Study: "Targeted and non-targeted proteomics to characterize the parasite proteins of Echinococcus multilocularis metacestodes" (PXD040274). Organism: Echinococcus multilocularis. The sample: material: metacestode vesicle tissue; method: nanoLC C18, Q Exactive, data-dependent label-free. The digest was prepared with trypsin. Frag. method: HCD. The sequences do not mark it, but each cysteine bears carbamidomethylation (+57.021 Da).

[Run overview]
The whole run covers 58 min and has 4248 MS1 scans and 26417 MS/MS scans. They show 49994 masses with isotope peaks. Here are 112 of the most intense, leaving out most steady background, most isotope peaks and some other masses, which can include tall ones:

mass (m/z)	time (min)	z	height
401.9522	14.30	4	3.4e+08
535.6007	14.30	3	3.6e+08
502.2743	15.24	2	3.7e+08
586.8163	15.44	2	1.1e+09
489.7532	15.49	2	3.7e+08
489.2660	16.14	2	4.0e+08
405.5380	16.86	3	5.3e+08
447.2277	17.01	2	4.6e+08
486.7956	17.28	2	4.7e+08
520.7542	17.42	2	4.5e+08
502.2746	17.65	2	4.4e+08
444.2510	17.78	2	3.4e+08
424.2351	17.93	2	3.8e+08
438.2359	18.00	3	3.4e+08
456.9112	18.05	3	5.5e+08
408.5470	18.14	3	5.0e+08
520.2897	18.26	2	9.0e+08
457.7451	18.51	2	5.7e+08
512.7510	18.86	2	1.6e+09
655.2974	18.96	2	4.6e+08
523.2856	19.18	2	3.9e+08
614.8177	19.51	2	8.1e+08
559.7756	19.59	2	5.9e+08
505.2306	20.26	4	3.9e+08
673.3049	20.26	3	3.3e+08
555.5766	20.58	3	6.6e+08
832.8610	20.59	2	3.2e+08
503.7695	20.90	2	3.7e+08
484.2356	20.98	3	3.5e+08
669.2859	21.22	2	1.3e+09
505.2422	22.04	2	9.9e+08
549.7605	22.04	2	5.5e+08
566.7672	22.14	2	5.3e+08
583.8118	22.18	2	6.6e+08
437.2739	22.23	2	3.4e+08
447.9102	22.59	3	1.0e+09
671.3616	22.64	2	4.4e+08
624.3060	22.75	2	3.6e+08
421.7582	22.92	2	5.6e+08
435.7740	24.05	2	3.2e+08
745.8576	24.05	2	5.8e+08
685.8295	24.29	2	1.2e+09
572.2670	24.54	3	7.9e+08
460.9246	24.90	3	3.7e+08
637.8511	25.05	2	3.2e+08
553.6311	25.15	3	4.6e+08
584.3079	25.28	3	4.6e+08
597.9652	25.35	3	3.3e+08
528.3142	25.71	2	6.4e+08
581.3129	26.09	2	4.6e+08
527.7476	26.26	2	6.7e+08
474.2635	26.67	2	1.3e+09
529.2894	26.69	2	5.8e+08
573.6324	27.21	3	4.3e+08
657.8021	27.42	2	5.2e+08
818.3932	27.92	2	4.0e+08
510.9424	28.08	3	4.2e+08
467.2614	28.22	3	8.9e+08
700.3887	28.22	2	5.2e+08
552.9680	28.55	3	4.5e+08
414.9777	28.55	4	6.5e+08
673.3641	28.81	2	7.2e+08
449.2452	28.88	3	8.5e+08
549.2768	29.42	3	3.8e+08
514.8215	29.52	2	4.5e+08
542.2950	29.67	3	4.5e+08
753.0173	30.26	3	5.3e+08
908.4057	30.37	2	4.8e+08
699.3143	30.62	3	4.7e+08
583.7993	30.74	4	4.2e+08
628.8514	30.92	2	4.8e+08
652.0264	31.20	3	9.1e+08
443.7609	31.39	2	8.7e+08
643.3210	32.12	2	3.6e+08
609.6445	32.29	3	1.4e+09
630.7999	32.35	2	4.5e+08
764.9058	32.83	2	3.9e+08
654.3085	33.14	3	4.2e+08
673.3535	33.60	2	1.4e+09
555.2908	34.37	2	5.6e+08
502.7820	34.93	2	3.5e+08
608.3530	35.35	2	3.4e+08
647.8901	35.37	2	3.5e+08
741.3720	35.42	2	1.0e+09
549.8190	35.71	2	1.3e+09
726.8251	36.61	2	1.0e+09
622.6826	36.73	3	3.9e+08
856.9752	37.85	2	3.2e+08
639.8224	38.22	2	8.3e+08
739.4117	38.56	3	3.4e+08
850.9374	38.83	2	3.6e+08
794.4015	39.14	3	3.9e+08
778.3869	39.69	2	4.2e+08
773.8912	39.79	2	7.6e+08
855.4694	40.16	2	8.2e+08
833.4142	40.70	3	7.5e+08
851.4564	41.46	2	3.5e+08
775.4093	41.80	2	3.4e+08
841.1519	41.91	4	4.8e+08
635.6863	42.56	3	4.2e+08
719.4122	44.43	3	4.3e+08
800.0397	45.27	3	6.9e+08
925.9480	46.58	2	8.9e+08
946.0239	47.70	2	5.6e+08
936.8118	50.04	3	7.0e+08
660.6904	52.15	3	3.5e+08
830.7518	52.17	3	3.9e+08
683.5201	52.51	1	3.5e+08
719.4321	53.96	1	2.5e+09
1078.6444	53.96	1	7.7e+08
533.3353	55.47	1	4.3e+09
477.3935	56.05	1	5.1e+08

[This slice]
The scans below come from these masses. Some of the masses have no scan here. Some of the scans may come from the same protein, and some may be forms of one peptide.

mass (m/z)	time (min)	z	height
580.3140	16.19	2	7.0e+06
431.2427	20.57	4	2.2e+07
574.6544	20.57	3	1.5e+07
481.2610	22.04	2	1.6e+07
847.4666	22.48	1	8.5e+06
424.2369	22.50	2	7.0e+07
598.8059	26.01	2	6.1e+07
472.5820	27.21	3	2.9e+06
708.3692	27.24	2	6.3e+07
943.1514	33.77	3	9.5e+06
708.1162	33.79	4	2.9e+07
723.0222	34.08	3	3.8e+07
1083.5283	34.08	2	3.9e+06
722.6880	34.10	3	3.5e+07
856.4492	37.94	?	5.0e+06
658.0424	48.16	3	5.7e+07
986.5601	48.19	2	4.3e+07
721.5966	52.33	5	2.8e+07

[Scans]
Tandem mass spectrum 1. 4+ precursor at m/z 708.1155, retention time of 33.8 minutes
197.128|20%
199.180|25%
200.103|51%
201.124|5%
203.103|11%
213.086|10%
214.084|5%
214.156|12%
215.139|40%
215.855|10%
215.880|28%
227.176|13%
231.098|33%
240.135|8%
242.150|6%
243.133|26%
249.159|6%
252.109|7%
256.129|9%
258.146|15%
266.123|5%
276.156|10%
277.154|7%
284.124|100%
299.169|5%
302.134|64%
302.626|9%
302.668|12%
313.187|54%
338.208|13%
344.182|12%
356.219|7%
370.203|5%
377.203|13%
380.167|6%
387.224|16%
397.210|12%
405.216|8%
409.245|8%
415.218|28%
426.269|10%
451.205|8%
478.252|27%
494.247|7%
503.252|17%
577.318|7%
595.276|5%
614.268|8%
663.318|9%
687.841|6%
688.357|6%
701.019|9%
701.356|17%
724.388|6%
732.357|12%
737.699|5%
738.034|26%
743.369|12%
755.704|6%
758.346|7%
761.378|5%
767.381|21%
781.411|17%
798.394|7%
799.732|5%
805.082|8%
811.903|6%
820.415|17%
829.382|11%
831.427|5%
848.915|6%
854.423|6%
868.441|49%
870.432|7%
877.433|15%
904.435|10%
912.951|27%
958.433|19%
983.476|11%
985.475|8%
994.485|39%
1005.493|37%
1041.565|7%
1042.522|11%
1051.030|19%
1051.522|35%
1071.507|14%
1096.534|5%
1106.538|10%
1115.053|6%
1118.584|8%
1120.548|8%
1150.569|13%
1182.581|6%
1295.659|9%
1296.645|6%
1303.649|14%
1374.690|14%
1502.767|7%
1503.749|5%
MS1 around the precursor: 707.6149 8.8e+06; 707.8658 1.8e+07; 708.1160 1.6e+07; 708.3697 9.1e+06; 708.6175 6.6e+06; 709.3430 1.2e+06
Peptide: ATEIIAQLYANHQAGQIHSGFVTTEK via the M+2 peak
How sure: 99%
Source protein: T-complex protein 1 subunit theta (EmuJ_000683800, A0A068YAT9)
Labelled peaks: 284.124 b(3)-H2O, 302.134 b(3), 313.187 int IAQ, 200.103 int AQ, 868.441 y(8), 215.139 int EI-CO, 994.485 y(18) 2+, 1005.493 y(9), 1051.522 y(19) 2+ iso1, 231.098 int TE, 415.218 b(4), 912.951 y(17) 2+, 478.252 y(4), 243.133 int EI, 199.180 int II-CO, 767.381 y(21) 3+, 1051.030 y(19) 2+, 820.415 y(15) 2+, 781.411 y(7), 701.356 y(19) 3+ iso1, 503.252 y(9) 2+, 387.224 a(4), 877.433 y(16) 2+, 258.146 y(2)-H2O, 1374.690 y(13), 1303.649 y(12), 227.176 int II, 1150.569 y(21) 2+, 377.203 y(3), 338.208 int EII-H2O, 397.210 b(4)-H2O, 214.156 int QL-CO, 743.369 y(14)-NH3 2+, 344.182 int TEI, 1042.522 y(19)-NH3 2+, 203.103 int TT, 276.156 y(2), 1106.538 y(20)-NH3 2+, 904.435 y(17)-NH3 2+, 213.086 int TE-H2O, 426.269 int IIAQ, 701.019 y(19) 3+, 663.318 y(18) 3+, 451.205 int ANHQ, 985.475 y(18)-H2O 2+, 1118.584 y(10), 405.216 int QLY, 805.082 y(22) 3+, 494.247 y(9)-H2O 2+, 1502.767 y(14), 252.109 int NH, 277.154 int LY, 577.318 y(5), 356.219 int EII, 724.388 y(6), 380.167 int NHQ, 1115.053 y(20) 2+, 249.159 int LY-CO, 242.150 int QL, 811.903 y(15)-NH3 2+, 201.124 int VT, 299.169 int GQI, 266.123 int HQ

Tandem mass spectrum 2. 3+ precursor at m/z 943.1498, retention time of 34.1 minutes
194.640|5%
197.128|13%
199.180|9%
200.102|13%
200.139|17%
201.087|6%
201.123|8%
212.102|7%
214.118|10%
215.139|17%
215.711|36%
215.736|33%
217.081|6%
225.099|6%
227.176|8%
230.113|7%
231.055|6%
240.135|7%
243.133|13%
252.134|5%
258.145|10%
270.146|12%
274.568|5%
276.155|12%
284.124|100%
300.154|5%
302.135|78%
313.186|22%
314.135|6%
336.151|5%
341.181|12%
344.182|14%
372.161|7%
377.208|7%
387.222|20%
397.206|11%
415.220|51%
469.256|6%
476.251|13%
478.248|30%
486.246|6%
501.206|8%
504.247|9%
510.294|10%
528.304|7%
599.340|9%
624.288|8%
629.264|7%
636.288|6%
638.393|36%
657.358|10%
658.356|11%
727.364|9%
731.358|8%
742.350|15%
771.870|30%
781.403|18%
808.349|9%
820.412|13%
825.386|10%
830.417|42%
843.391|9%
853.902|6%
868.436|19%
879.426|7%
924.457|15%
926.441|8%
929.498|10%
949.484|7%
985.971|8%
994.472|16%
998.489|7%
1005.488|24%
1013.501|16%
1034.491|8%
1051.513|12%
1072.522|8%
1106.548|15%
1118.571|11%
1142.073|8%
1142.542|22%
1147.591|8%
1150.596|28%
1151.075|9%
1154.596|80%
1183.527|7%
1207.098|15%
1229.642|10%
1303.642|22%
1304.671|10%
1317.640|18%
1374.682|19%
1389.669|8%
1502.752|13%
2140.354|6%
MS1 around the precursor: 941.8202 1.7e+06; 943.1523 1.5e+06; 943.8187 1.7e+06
Peptide: ATEIIAQLYANHQAGQIHSGFVTTEK
How sure: 99%
Source protein: T-complex protein 1 subunit theta (EmuJ_000683800, A0A068YAT9)
Labelled peaks: 284.124 b(3)-H2O, 302.135 b(3), 415.220 b(4), 478.248 y(4), 1150.596 y(21) 2+, 1005.488 y(9), 1303.642 y(12), 313.186 int IAQ, 387.222 a(4), 868.436 y(8), 1374.682 y(13), 781.403 y(7), 994.472 y(18) 2+, 1106.548 y(20)-NH3 2+, 1207.098 y(22) 2+, 344.182 int TEI, 476.251 int AQLY, 1502.752 y(14), 820.412 y(15) 2+, 276.155 y(2), 397.206 b(4)-H2O, 1118.571 y(10), 510.294 b(5)-H2O, 258.145 y(2)-H2O, 599.340 b(6), 727.364 b(13) 2+, 985.971 y(18)-NH3 2+, 1142.073 y(21)-NH3 2+, 528.304 b(5), 377.208 y(3)

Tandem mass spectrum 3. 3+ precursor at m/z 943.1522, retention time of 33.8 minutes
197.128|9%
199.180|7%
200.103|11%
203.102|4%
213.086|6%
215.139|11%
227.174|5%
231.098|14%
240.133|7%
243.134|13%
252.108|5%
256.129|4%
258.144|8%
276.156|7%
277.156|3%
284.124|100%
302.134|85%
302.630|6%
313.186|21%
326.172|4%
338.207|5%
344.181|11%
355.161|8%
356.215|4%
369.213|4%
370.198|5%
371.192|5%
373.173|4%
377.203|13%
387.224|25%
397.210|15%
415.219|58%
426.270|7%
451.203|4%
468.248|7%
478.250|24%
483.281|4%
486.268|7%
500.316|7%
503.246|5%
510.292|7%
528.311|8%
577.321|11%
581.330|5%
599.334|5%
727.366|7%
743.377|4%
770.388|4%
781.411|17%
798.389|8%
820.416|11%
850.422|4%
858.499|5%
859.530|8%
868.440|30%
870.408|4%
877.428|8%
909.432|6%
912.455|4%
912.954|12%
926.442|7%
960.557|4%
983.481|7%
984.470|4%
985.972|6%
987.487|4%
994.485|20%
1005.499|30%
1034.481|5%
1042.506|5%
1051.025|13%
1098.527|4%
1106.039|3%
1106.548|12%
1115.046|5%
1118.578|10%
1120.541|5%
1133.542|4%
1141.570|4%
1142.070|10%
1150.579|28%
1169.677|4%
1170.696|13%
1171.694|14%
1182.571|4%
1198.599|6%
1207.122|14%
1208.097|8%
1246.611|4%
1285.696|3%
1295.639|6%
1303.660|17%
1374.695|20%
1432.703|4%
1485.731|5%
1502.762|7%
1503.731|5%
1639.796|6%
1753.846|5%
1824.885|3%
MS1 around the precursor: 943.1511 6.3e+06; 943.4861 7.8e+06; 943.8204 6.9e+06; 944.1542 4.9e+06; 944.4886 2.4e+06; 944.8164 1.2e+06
Same precursor as scan 2 and at about the same time. Recurring here: scan 2's y(10), y(12), y(13), y(14), y(15) 2+, y(18) 2+, y(21) 2+ and y(22) 2+.
Peptide: ATEIIAQLYANHQAGQIHSGFVTTEK
How sure: 99%
Source protein: T-complex protein 1 subunit theta (EmuJ_000683800, A0A068YAT9)
Labelled peaks: 284.124 b(3)-H2O, 302.134 b(3), 415.219 b(4), 1005.499 y(9), 868.440 y(8), 1150.579 y(21) 2+, 387.224 a(4), 478.250 y(4), 313.186 int IAQ, 994.485 y(18) 2+, 1374.695 y(13), 781.411 y(7), 1303.660 y(12), 397.210 b(4)-H2O, 231.098 int TE, 1207.122 y(22) 2+, 1051.025 y(19) 2+, 243.134 int EI, 377.203 y(3), 912.954 y(17) 2+, 1106.548 y(20)-NH3 2+, 200.103 int AQ, 215.139 int EI-CO, 577.321 y(5), 344.181 int TEI, 820.416 y(15) 2+, 1118.578 y(10), 1142.070 y(21)-NH3 2+, 258.144 y(2)-H2O, 528.311 b(5), 877.428 y(16) 2+, 199.180 int II-CO, 426.270 int IIAQ, 1502.762 y(14), 276.156 y(2), 510.292 b(5)-H2O, 727.366 b(13) 2+, 1639.796 y(15), 1198.599 y(22)-NH3 2+, 213.086 int TE-H2O, 985.972 y(18)-NH3 2+, 1042.506 y(19)-NH3 2+, 1753.846 y(16), 599.334 b(6), 338.207 int EII-H2O, 503.246 y(9) 2+, 1485.731 y(14)-NH3, 581.330 b(6)-H2O, 252.108 int NH, 227.174 int II, 1115.046 y(20) 2+, 326.172 int TEI-H2O, 451.203 int ANHQ, 987.487 y(9)-H2O, 743.377 y(14)-NH3 2+, 850.422 y(8)-H2O, 356.215 int EII, 1141.570 y(21)-H2O 2+, 203.102 int TT, 1824.885 y(17), 1106.039 y(20)-H2O 2+, 277.156 int LY

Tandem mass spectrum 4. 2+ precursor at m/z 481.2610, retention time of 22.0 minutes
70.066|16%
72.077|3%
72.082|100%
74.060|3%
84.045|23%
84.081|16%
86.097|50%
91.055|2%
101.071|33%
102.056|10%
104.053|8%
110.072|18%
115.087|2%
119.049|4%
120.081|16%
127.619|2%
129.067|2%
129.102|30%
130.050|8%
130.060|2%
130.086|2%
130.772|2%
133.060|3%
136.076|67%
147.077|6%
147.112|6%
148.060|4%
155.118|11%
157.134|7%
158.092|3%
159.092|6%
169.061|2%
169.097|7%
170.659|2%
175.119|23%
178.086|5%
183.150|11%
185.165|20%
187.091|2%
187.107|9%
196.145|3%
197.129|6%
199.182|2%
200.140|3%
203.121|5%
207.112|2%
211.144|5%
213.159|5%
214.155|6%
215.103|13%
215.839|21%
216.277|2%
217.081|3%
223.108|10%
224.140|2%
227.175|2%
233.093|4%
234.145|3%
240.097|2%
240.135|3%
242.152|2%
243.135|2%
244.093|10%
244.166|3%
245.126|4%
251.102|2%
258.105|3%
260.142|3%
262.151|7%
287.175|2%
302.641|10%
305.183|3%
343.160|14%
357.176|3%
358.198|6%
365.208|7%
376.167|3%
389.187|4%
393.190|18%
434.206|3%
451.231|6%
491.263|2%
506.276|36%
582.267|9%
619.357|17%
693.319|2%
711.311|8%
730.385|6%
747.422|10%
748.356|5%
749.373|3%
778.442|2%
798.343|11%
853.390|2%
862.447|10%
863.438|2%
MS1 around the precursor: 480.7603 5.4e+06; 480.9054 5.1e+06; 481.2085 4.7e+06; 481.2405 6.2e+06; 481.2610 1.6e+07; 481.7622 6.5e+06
Peptide: VDQIIMSR
How sure: 99%
Source protein: T-complex protein 1 subunit theta (EmuJ_000683800, A0A068YAT9)
Labelled peaks: 72.082 V immonium, 86.097 L/I immonium, 506.276 y(4), 101.071 Q immonium, 175.119 y(1), 84.045 Q-NH3 immonium, 393.190 y(3), 619.357 y(5), 343.160 b(3), 215.103 b(2), 862.447 y(7), 747.422 y(6), 187.107 a(2), 104.053 M immonium, 262.151 y(2), 365.208 y(6)-H2O 2+, 730.385 y(6)-NH3, 245.126 y(2)-NH3, 357.176 int DQI, 158.092 y(1)-NH3, 376.167 y(3)-NH3

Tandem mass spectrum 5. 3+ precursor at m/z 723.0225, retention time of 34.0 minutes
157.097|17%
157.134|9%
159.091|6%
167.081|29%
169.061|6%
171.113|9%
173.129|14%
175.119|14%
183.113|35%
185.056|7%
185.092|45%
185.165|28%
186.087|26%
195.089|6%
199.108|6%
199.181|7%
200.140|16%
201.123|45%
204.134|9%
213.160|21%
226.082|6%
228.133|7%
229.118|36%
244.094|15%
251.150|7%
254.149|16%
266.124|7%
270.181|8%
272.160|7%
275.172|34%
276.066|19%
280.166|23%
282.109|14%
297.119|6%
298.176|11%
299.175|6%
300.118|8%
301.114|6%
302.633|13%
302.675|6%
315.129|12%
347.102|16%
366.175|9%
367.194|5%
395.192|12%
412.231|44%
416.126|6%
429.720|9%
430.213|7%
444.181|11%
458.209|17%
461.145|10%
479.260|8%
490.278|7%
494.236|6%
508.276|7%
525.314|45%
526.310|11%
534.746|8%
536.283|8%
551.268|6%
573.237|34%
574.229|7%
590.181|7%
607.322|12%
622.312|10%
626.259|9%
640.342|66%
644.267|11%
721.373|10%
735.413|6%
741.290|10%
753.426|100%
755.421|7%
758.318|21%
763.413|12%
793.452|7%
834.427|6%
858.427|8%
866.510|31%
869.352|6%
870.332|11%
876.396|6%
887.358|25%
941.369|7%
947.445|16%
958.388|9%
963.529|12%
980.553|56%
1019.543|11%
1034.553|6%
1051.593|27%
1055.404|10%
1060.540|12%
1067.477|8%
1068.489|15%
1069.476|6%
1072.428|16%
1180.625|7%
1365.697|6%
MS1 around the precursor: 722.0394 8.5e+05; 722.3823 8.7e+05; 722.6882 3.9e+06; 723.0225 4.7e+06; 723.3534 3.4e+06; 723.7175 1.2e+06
Peptide: LDPSICDANEANILDLHGAK via the M+1 peak
How sure: 99%
Source protein: T-complex protein 1 subunit theta (EmuJ_000683800, A0A068YAT9)
Labelled peaks: 753.426 y(7), 640.342 y(6), 980.553 y(9), 525.314 y(5), 201.123 a(2), 412.231 y(4), 229.118 b(2), 275.172 y(3), 573.237 int PSICD, 866.510 y(8), 1051.593 y(10), 458.209 int PSIC, 347.102 int CDA, 200.140 y(2)-H2O, 282.109 int DPS-H2O, 395.192 b(4)-H2O, 963.529 y(9)-NH3, 315.129 int ANE, 644.267 int PSICDA, 298.176 a(3), 461.145 int CDAN, 366.175 int DLH, 479.260 int LDLH, 300.118 int DPS, 508.276 b(5)-H2O, 1180.625 y(11), 266.124 int HGA, 735.413 y(7)-H2O, 297.119 int ANE-H2O, 301.114 int DAN

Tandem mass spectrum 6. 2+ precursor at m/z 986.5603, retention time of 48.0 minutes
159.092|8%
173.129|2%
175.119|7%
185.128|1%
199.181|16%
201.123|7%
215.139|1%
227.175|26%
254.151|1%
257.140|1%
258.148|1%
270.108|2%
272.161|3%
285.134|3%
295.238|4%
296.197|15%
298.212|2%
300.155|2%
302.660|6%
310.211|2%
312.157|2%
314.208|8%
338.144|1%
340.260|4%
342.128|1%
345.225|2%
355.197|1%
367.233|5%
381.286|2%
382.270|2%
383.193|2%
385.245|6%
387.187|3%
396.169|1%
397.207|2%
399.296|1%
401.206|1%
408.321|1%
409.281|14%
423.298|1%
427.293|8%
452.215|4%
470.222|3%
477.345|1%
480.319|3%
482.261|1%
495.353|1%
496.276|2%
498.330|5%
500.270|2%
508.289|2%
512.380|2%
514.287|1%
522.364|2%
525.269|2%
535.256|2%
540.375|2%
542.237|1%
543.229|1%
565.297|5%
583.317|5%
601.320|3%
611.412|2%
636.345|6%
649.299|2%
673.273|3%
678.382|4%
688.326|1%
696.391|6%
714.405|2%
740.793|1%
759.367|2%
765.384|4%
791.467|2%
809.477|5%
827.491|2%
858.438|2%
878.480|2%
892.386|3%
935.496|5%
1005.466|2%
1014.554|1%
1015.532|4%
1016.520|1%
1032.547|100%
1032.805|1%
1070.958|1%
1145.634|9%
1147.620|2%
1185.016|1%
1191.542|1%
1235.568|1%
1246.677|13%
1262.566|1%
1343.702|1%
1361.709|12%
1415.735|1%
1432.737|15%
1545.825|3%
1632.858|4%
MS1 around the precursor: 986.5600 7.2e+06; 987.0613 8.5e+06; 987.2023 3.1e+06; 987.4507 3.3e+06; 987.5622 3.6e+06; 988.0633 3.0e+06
Peptide: ILLSLADTIPGLEQYAVR
How sure: 99%
Source protein: T-complex protein 1 subunit theta (EmuJ_000683800, A0A068YAT9)
Labelled peaks: 1032.547 y(9), 227.175 b(2), 199.181 a(2), 296.197 int LLS-H2O, 1432.737 y(13), 409.281 b(4)-H2O, 1246.677 y(11), 1361.709 y(12), 1145.634 y(10), 314.208 int LLS, 427.293 b(4), 201.123 int LS, 175.119 y(1), 385.245 int LSLA, 636.345 y(5), 809.477 b(8)-H2O, 935.496 y(8), 765.384 y(6), 340.260 b(3), 1632.858 y(15), 387.187 int SLAD, 272.161 int SLA, 1545.825 y(14), 173.129 int LS-CO, 827.491 b(8), 525.269 int PGLEQ, 522.364 b(5)-H2O, 540.375 b(5), 397.207 int PGLE, 300.155 int LAD, 508.289 y(4), 345.225 y(3), 611.412 b(6), 878.480 y(7), 512.380 a(5), 254.151 int SLA-H2O, 399.296 a(4), 688.326 int PGLEQY, 401.206 int LADT, 185.128 int LA, 215.139 int TI, 1343.702 y(12)-H2O
Probably co-isolated: HFEQMPEDAIVCNIGHFDVEVDVAWLNENCVEK, 4+, precursor 986.70. Ions: 285.134 b(2), 535.256 y(4), 542.237 b(4), 649.299 y(5), 673.273 b(5), 892.386 y(7), 1005.466 y(8), 1191.542 y(9)

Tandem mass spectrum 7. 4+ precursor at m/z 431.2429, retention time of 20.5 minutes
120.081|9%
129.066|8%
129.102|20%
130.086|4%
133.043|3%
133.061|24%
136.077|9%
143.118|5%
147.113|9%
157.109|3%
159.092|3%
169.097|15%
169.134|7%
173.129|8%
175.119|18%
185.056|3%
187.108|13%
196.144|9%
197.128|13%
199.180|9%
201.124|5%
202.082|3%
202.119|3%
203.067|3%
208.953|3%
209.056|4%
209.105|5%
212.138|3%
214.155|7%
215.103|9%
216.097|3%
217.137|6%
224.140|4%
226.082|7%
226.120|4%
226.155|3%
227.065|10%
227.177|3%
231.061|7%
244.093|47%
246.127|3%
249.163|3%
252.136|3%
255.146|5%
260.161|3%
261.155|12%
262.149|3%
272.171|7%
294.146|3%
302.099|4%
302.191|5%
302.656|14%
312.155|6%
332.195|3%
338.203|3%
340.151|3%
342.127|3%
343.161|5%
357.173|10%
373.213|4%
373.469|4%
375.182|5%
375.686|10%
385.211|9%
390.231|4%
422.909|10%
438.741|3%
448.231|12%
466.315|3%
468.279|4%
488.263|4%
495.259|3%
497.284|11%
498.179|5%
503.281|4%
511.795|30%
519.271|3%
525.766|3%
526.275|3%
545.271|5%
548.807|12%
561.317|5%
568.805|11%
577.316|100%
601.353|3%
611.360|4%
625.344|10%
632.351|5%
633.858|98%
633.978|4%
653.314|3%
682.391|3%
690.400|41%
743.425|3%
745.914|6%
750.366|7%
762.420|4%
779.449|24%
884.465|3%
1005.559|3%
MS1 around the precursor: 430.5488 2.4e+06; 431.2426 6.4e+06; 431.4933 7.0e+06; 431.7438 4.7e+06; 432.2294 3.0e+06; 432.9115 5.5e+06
Compared with scan 4, the neutral mass is about 760.44 Da heavier. Recurring here: that scan's b(2), b(3) and y(1).
Peptide: VDQIIMSRPAGGPKPR
How sure: 99%
Source protein: T-complex protein 1 subunit theta (EmuJ_000683800, A0A068YAT9)
Labelled peaks: 577.316 y(11) 2+, 633.858 y(12) 2+, 244.093 int DQ, 690.400 y(13) 2+, 511.795 y(10) 2+, 779.449 y(8), 175.119 y(1), 169.097 int PA, 187.108 a(2), 568.805 y(11)-NH3 2+, 422.909 y(12) 3+, 625.344 y(12)-NH3 2+, 357.173 int DQI, 385.211 y(11) 3+, 199.180 int II-CO, 215.103 b(2), 129.066 int AG, 272.171 y(2), 745.914 y(14)-NH3 2+, 255.146 y(2)-NH3, 375.182 int MSR, 343.161 b(3), 488.263 int IMSR, 226.120 int PAG, 390.231 y(8) 2+, 762.420 y(8)-NH3, 611.360 y(6), 468.279 y(9) 2+, 682.391 y(7), 1005.559 y(10)-NH3, 157.109 y(1)-H2O, 227.177 int II, 216.097 int DQ-CO, 249.163 y(4) 2+, 226.155 int PK

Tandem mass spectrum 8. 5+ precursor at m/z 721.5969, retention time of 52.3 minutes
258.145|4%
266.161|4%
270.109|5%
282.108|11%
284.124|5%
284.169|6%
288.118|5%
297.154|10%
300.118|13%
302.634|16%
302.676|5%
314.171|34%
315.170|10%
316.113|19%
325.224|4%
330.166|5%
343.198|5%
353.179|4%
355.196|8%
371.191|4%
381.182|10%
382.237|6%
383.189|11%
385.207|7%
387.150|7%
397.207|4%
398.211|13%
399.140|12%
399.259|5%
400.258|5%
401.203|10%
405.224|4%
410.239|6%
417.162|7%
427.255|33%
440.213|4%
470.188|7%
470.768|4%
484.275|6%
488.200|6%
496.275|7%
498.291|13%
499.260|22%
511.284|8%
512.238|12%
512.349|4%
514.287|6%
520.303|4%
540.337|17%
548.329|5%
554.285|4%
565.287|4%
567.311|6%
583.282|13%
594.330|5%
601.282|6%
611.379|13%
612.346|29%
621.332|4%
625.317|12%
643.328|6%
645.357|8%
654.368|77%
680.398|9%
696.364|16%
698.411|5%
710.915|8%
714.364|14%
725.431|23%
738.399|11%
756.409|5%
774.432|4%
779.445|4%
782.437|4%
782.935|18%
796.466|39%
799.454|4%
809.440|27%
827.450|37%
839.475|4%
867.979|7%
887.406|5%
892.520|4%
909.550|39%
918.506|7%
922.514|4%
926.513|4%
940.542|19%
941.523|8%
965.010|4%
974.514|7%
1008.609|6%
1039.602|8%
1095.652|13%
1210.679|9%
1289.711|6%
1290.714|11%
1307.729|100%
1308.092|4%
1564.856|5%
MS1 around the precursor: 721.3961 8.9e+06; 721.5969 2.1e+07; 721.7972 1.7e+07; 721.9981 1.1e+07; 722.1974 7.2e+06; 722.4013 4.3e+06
Peptide: unidentified

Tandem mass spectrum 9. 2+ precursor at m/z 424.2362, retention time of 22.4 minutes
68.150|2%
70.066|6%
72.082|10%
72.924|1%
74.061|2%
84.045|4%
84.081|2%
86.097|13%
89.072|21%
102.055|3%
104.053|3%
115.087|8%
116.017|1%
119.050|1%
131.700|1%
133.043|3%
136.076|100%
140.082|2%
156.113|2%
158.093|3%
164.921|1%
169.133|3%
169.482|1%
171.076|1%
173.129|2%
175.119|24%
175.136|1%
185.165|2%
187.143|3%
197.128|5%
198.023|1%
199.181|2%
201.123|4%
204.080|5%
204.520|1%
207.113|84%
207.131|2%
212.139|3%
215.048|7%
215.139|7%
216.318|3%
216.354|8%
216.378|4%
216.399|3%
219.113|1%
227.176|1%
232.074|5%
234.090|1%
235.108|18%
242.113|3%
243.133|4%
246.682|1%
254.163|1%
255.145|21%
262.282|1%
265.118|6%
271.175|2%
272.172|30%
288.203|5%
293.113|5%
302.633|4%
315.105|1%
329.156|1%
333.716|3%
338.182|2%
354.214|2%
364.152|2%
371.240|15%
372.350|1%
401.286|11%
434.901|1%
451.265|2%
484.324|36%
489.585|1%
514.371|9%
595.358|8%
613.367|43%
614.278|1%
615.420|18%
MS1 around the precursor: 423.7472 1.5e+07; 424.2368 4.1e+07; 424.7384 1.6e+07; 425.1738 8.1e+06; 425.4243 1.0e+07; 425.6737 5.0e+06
Peptide: AYEIVPR
How sure: 99%
Source protein: T-complex protein 1 subunit theta (EmuJ_000683800, A0A068YAT9)
Labelled peaks: 136.076 Y immonium, 207.113 a(2), 613.367 y(5), 484.324 y(4), 272.172 y(2), 175.119 y(1), 255.145 y(2)-NH3, 235.108 b(2), 371.240 y(3), 86.097 L/I immonium, 72.082 V immonium, 595.358 y(5)-H2O, 215.139 int EI-CO, 70.066 P immonium, 265.118 int YE-CO, 293.113 int YE, 197.128 int VP, 84.045 E-H2O immonium, 243.133 int EI, 169.133 int VP-CO, 158.093 y(1)-NH3, 102.055 E immonium, 364.152 b(3), 354.214 y(3)-NH3, 254.163 y(2)-H2O

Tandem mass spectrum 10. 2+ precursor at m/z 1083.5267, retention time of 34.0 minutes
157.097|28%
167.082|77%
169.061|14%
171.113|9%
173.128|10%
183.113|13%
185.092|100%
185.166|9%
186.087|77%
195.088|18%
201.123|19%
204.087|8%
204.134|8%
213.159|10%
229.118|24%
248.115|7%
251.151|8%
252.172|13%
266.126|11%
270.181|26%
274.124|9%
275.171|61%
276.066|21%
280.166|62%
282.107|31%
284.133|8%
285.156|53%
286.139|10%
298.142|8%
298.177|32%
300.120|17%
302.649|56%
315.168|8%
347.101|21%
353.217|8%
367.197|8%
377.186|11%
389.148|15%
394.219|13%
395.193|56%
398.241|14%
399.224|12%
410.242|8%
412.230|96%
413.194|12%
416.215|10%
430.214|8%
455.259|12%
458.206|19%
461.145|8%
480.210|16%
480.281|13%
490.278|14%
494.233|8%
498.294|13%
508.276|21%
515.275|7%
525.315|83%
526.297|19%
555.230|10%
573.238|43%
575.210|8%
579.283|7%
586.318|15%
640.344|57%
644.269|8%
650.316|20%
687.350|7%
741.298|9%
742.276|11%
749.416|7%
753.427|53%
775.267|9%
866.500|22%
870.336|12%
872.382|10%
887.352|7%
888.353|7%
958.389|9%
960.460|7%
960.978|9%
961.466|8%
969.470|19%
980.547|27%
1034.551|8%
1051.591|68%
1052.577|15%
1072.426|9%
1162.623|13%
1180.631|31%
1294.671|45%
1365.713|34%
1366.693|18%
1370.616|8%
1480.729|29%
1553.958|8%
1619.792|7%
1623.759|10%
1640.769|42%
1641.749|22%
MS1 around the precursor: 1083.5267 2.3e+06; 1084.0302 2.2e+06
Peptide: LDPSICDANEANILDLHGAK
How sure: 99%
Source protein: T-complex protein 1 subunit theta (EmuJ_000683800, A0A068YAT9)
Labelled peaks: 185.092 int PS, 412.230 y(4), 525.315 y(5), 167.082 int PS-H2O, 186.087 int AN, 1051.591 y(10), 275.171 y(3), 640.344 y(6), 395.193 b(4)-H2O, 753.427 y(7), 1294.671 y(12), 573.238 int PSICD, 1640.769 y(15), 1365.713 y(13), 298.177 a(3), 1180.631 y(11), 282.107 int DPS-H2O, 1480.729 y(14), 157.097 int PS-CO, 980.547 y(9), 229.118 b(2), 866.500 y(8), 1641.749 b(15), 508.276 b(5)-H2O, 276.066 int CD, 347.101 int CDA, 969.470 y(18) 2+, 201.123 a(2), 458.206 int PSIC, 526.297 b(5), 195.088 int HG, 300.120 int DPS, 389.148 int ICD, 1162.623 y(11)-H2O, 498.294 a(5), 394.219 y(4)-H2O, 266.126 int HGA, 872.382 b(8), 274.124 int IC, 1034.551 y(10)-NH3, 461.145 int CDAN, 251.151 int LH, 644.269 int PSICDA, 960.460 y(18)-H2O 2+

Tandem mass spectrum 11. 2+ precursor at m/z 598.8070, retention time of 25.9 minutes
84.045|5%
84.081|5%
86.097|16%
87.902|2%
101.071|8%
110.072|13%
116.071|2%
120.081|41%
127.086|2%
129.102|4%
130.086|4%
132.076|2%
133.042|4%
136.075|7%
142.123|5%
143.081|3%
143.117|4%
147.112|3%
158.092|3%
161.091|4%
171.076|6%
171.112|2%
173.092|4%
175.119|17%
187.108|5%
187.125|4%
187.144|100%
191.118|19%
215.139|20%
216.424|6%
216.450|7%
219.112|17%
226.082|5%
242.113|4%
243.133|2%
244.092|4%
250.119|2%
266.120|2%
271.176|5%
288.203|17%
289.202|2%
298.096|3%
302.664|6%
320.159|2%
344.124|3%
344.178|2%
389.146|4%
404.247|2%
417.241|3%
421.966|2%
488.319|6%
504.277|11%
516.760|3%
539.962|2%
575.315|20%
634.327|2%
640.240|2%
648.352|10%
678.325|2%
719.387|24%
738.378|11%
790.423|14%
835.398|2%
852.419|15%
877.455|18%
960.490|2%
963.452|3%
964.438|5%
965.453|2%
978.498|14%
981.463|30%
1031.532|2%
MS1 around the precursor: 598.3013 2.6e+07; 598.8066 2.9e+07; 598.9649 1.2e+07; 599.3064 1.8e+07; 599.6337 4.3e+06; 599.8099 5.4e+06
Peptide: FATSAACTVLR
How sure: 99%
Source protein: T-complex protein 1 subunit theta (EmuJ_000683800, A0A068YAT9)
Labelled peaks: 120.081 F immonium, 719.387 y(6), 191.118 a(2), 877.455 y(8), 175.119 y(1), 288.203 y(2), 219.112 b(2), 86.097 L/I immonium, 790.423 y(7), 978.498 y(9), 648.352 y(5), 488.319 y(4), 271.176 y(2)-NH3, 133.042 C(cam) immonium, 158.092 y(1)-NH3, 516.760 y(10)-NH3 2+, 320.159 b(3), 1031.532 y(10)-H2O, 960.490 y(9)-H2O

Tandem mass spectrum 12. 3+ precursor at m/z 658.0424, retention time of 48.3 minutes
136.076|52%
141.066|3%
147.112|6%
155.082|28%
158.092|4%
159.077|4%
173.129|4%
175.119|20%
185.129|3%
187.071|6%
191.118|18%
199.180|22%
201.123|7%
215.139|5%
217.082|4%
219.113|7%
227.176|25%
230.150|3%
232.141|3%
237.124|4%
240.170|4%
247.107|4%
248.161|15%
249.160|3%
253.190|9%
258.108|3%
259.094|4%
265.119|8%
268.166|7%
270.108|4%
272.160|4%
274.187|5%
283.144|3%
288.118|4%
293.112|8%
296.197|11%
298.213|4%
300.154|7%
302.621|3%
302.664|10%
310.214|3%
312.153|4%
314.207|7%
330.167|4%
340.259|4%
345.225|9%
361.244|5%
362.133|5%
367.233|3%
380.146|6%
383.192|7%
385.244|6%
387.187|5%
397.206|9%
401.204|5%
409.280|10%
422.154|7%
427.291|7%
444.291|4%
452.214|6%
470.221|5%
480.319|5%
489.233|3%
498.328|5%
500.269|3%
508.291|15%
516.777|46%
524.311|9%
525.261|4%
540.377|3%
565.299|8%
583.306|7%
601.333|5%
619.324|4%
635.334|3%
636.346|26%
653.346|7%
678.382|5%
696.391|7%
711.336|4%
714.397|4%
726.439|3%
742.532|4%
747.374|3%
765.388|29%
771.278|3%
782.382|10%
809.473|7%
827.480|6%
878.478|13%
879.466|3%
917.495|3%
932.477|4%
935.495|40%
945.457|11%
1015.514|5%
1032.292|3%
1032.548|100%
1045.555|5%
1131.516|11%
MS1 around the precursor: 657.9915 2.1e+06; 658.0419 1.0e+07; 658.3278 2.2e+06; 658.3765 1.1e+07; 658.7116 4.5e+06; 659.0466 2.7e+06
The same neutral mass as scan 6, in a different charge state and at about the same time. Recurring here: scan 6's y(1), y(3), y(4), y(5), y(6), y(7), y(8) and y(9).
Peptide: ILLSLADTIPGLEQYAVR
How sure: 99%
Source protein: T-complex protein 1 subunit theta (EmuJ_000683800, A0A068YAT9)
Labelled peaks: 1032.548 y(9), 136.076 Y immonium, 516.777 y(9) 2+, 935.495 y(8), 765.388 y(6), 155.082 int PG, 636.346 y(5), 227.176 b(2), 199.180 a(2), 175.119 y(1), 508.291 y(4), 878.478 y(7), 296.197 int LLS-H2O, 409.280 b(4)-H2O, 397.206 int PGLE, 345.225 y(3), 268.166 int IPG, 427.291 b(4), 300.154 int LAD, 314.207 int LLS, 201.123 int LS, 809.473 b(8)-H2O, 385.244 int LSLA, 827.480 b(8), 187.071 int AD, 1015.514 y(9)-NH3, 274.187 y(2), 387.187 int SLAD, 401.204 int LADT, 215.139 int TI, 270.108 int ADT-H2O, 288.118 int ADT, 217.082 int DT, 272.160 int SLA, 340.259 b(3), 159.077 int AD-CO, 330.167 int DTI, 619.324 y(5)-NH3, 173.129 int LS-CO, 158.092 y(1)-NH3, 312.153 int DTI-H2O, 185.129 int LA, 726.439 b(7), 747.374 y(6)-H2O, 258.108 int EQ, 540.377 b(5)

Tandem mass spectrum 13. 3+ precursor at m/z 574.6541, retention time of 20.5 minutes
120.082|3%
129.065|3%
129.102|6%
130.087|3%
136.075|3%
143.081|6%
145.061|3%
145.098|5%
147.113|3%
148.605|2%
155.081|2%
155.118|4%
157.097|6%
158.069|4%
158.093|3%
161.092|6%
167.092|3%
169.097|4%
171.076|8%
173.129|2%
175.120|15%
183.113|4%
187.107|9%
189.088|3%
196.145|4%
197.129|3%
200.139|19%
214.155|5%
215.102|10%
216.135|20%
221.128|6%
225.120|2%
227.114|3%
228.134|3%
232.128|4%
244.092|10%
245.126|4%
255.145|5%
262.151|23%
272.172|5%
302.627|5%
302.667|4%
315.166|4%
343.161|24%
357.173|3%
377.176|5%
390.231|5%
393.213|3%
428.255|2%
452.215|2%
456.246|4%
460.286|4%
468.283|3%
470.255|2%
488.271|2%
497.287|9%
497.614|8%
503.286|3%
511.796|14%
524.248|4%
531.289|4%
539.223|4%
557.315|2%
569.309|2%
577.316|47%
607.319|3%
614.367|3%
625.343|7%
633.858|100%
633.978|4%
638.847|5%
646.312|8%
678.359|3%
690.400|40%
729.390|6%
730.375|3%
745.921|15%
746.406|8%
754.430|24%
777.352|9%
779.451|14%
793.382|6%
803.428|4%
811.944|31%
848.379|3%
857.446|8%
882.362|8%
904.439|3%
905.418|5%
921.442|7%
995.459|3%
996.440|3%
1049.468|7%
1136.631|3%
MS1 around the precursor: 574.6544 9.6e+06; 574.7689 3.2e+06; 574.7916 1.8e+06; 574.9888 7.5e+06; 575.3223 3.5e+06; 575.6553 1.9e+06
Same neutral mass as scan 7, at another charge and at about the same time. Shared peaks include scan 7's y(2), y(8), y(8) 2+, y(9) 2+, y(10) 2+, y(11) 2+, y(12) 2+ and y(13) 2+.
Peptide: VDQIIMSRPAGGPKPR
How sure: 99%
Source protein: T-complex protein 1 subunit theta (EmuJ_000683800, A0A068YAT9)
Labelled peaks: 633.858 y(12) 2+, 577.316 y(11) 2+, 690.400 y(13) 2+, 811.944 y(15) 2+, 343.161 b(3), 754.430 y(14) 2+, 175.120 y(1), 745.921 y(14)-NH3 2+, 779.451 y(8), 511.796 y(10) 2+, 244.092 int DQ, 215.102 b(2), 187.107 a(2), 625.343 y(12)-NH3 2+, 255.145 y(2)-NH3, 390.231 y(8) 2+, 272.172 y(2), 803.428 y(15)-NH3 2+, 315.166 a(3), 169.097 int PA, 456.246 b(4), 129.065 int AG, 158.093 y(1)-NH3, 468.283 y(9) 2+, 503.286 y(10)-NH3 2+, 155.081 int GP
Probably co-isolated: VGSGAMDDLQR, 2+, precursor 574.77. Ions: 157.097 b(2), 531.289 y(4), 646.312 y(5), 777.352 y(6), 905.418 y(8), 1049.468 y(10)

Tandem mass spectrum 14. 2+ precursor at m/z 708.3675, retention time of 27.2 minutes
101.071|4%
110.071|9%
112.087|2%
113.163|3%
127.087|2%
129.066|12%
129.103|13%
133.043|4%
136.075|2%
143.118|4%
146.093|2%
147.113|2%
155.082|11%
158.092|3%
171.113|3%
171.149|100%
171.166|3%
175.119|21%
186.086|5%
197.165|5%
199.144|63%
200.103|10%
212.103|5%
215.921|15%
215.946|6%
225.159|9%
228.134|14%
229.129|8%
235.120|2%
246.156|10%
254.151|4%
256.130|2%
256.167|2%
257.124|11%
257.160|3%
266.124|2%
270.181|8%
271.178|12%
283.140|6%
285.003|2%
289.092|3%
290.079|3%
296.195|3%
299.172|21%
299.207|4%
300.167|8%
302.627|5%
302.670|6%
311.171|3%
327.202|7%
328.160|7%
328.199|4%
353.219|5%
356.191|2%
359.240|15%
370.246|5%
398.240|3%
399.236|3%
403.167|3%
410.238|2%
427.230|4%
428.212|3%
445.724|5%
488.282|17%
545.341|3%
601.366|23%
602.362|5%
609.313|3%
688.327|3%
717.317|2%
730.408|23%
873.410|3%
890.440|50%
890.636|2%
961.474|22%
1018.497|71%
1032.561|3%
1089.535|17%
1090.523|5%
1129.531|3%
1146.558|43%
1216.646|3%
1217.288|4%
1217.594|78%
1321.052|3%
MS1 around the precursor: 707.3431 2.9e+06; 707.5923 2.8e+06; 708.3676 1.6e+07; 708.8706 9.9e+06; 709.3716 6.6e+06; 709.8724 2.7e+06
Peptide: VVAGAGACEIELAR
How sure: 99%
Source protein: T-complex protein 1 subunit theta (EmuJ_000683800, A0A068YAT9)
Labelled peaks: 171.149 a(2), 1217.594 y(12), 1018.497 y(9), 199.144 b(2), 890.440 y(7), 1146.558 y(11), 601.366 y(5), 730.408 y(6), 961.474 y(8), 175.119 y(1), 299.172 int VAGA, 1089.535 y(10), 488.282 y(4), 359.240 y(3), 228.134 int VAG, 129.066 int AG, 257.124 int AGAG, 200.103 int AGA, 246.156 y(2), 229.129 y(2)-NH3, 270.181 b(3), 327.202 b(4), 445.724 y(7) 2+, 370.246 a(5), 186.086 int GAG, 101.071 int AG-CO, 133.043 C(cam) immonium, 299.207 a(4), 143.118 int VA-CO, 290.079 int CE, 171.113 int VA, 873.410 y(7)-NH3, 1129.531 y(11)-NH3, 158.092 y(1)-NH3, 398.240 b(5), 403.167 int CEI, 112.087 R-NH3 immonium

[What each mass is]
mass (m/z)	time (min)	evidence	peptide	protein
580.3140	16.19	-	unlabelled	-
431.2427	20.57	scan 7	VDQIIMSRPAGGPKPR	T-complex protein 1 subunit theta (A0A068YAT9)
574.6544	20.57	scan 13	VDQIIMSRPAGGPKPR	T-complex protein 1 subunit theta (A0A068YAT9)
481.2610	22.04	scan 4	VDQIIMSR	T-complex protein 1 subunit theta (A0A068YAT9)
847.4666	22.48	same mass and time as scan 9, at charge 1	AYEIVPR	T-complex protein 1 subunit theta (A0A068YAT9)
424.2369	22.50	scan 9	AYEIVPR	T-complex protein 1 subunit theta (A0A068YAT9)
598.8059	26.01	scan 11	FATSAACTVLR	T-complex protein 1 subunit theta (A0A068YAT9)
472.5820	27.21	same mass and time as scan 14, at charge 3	VVAGAGACEIELAR	T-complex protein 1 subunit theta (A0A068YAT9)
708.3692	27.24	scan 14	VVAGAGACEIELAR	T-complex protein 1 subunit theta (A0A068YAT9)
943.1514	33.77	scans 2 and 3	ATEIIAQLYANHQAGQIHSGFVTTEK	T-complex protein 1 subunit theta (A0A068YAT9)
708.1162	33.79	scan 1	ATEIIAQLYANHQAGQIHSGFVTTEK via the M+2 peak	T-complex protein 1 subunit theta (A0A068YAT9)
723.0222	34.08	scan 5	LDPSICDANEANILDLHGAK via the M+1 peak	T-complex protein 1 subunit theta (A0A068YAT9)
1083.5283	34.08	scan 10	LDPSICDANEANILDLHGAK	T-complex protein 1 subunit theta (A0A068YAT9)
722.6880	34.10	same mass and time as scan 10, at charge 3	LDPSICDANEANILDLHGAK	T-complex protein 1 subunit theta (A0A068YAT9)
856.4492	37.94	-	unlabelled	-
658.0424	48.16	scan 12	ILLSLADTIPGLEQYAVR	T-complex protein 1 subunit theta (A0A068YAT9)
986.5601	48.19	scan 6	ILLSLADTIPGLEQYAVR	T-complex protein 1 subunit theta (A0A068YAT9)
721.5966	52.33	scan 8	unlabelled	-

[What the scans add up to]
- Scans 1, 2, 3, 4, 5, 6, 7, 9, 10, 11, 12, 13 and 14: 8 peptides of T-complex protein 1 subunit theta (EmuJ_000683800, A0A068YAT9). These scans cover residues 408-439, 444-450, 460-505 and 511-537 of its 545 residues.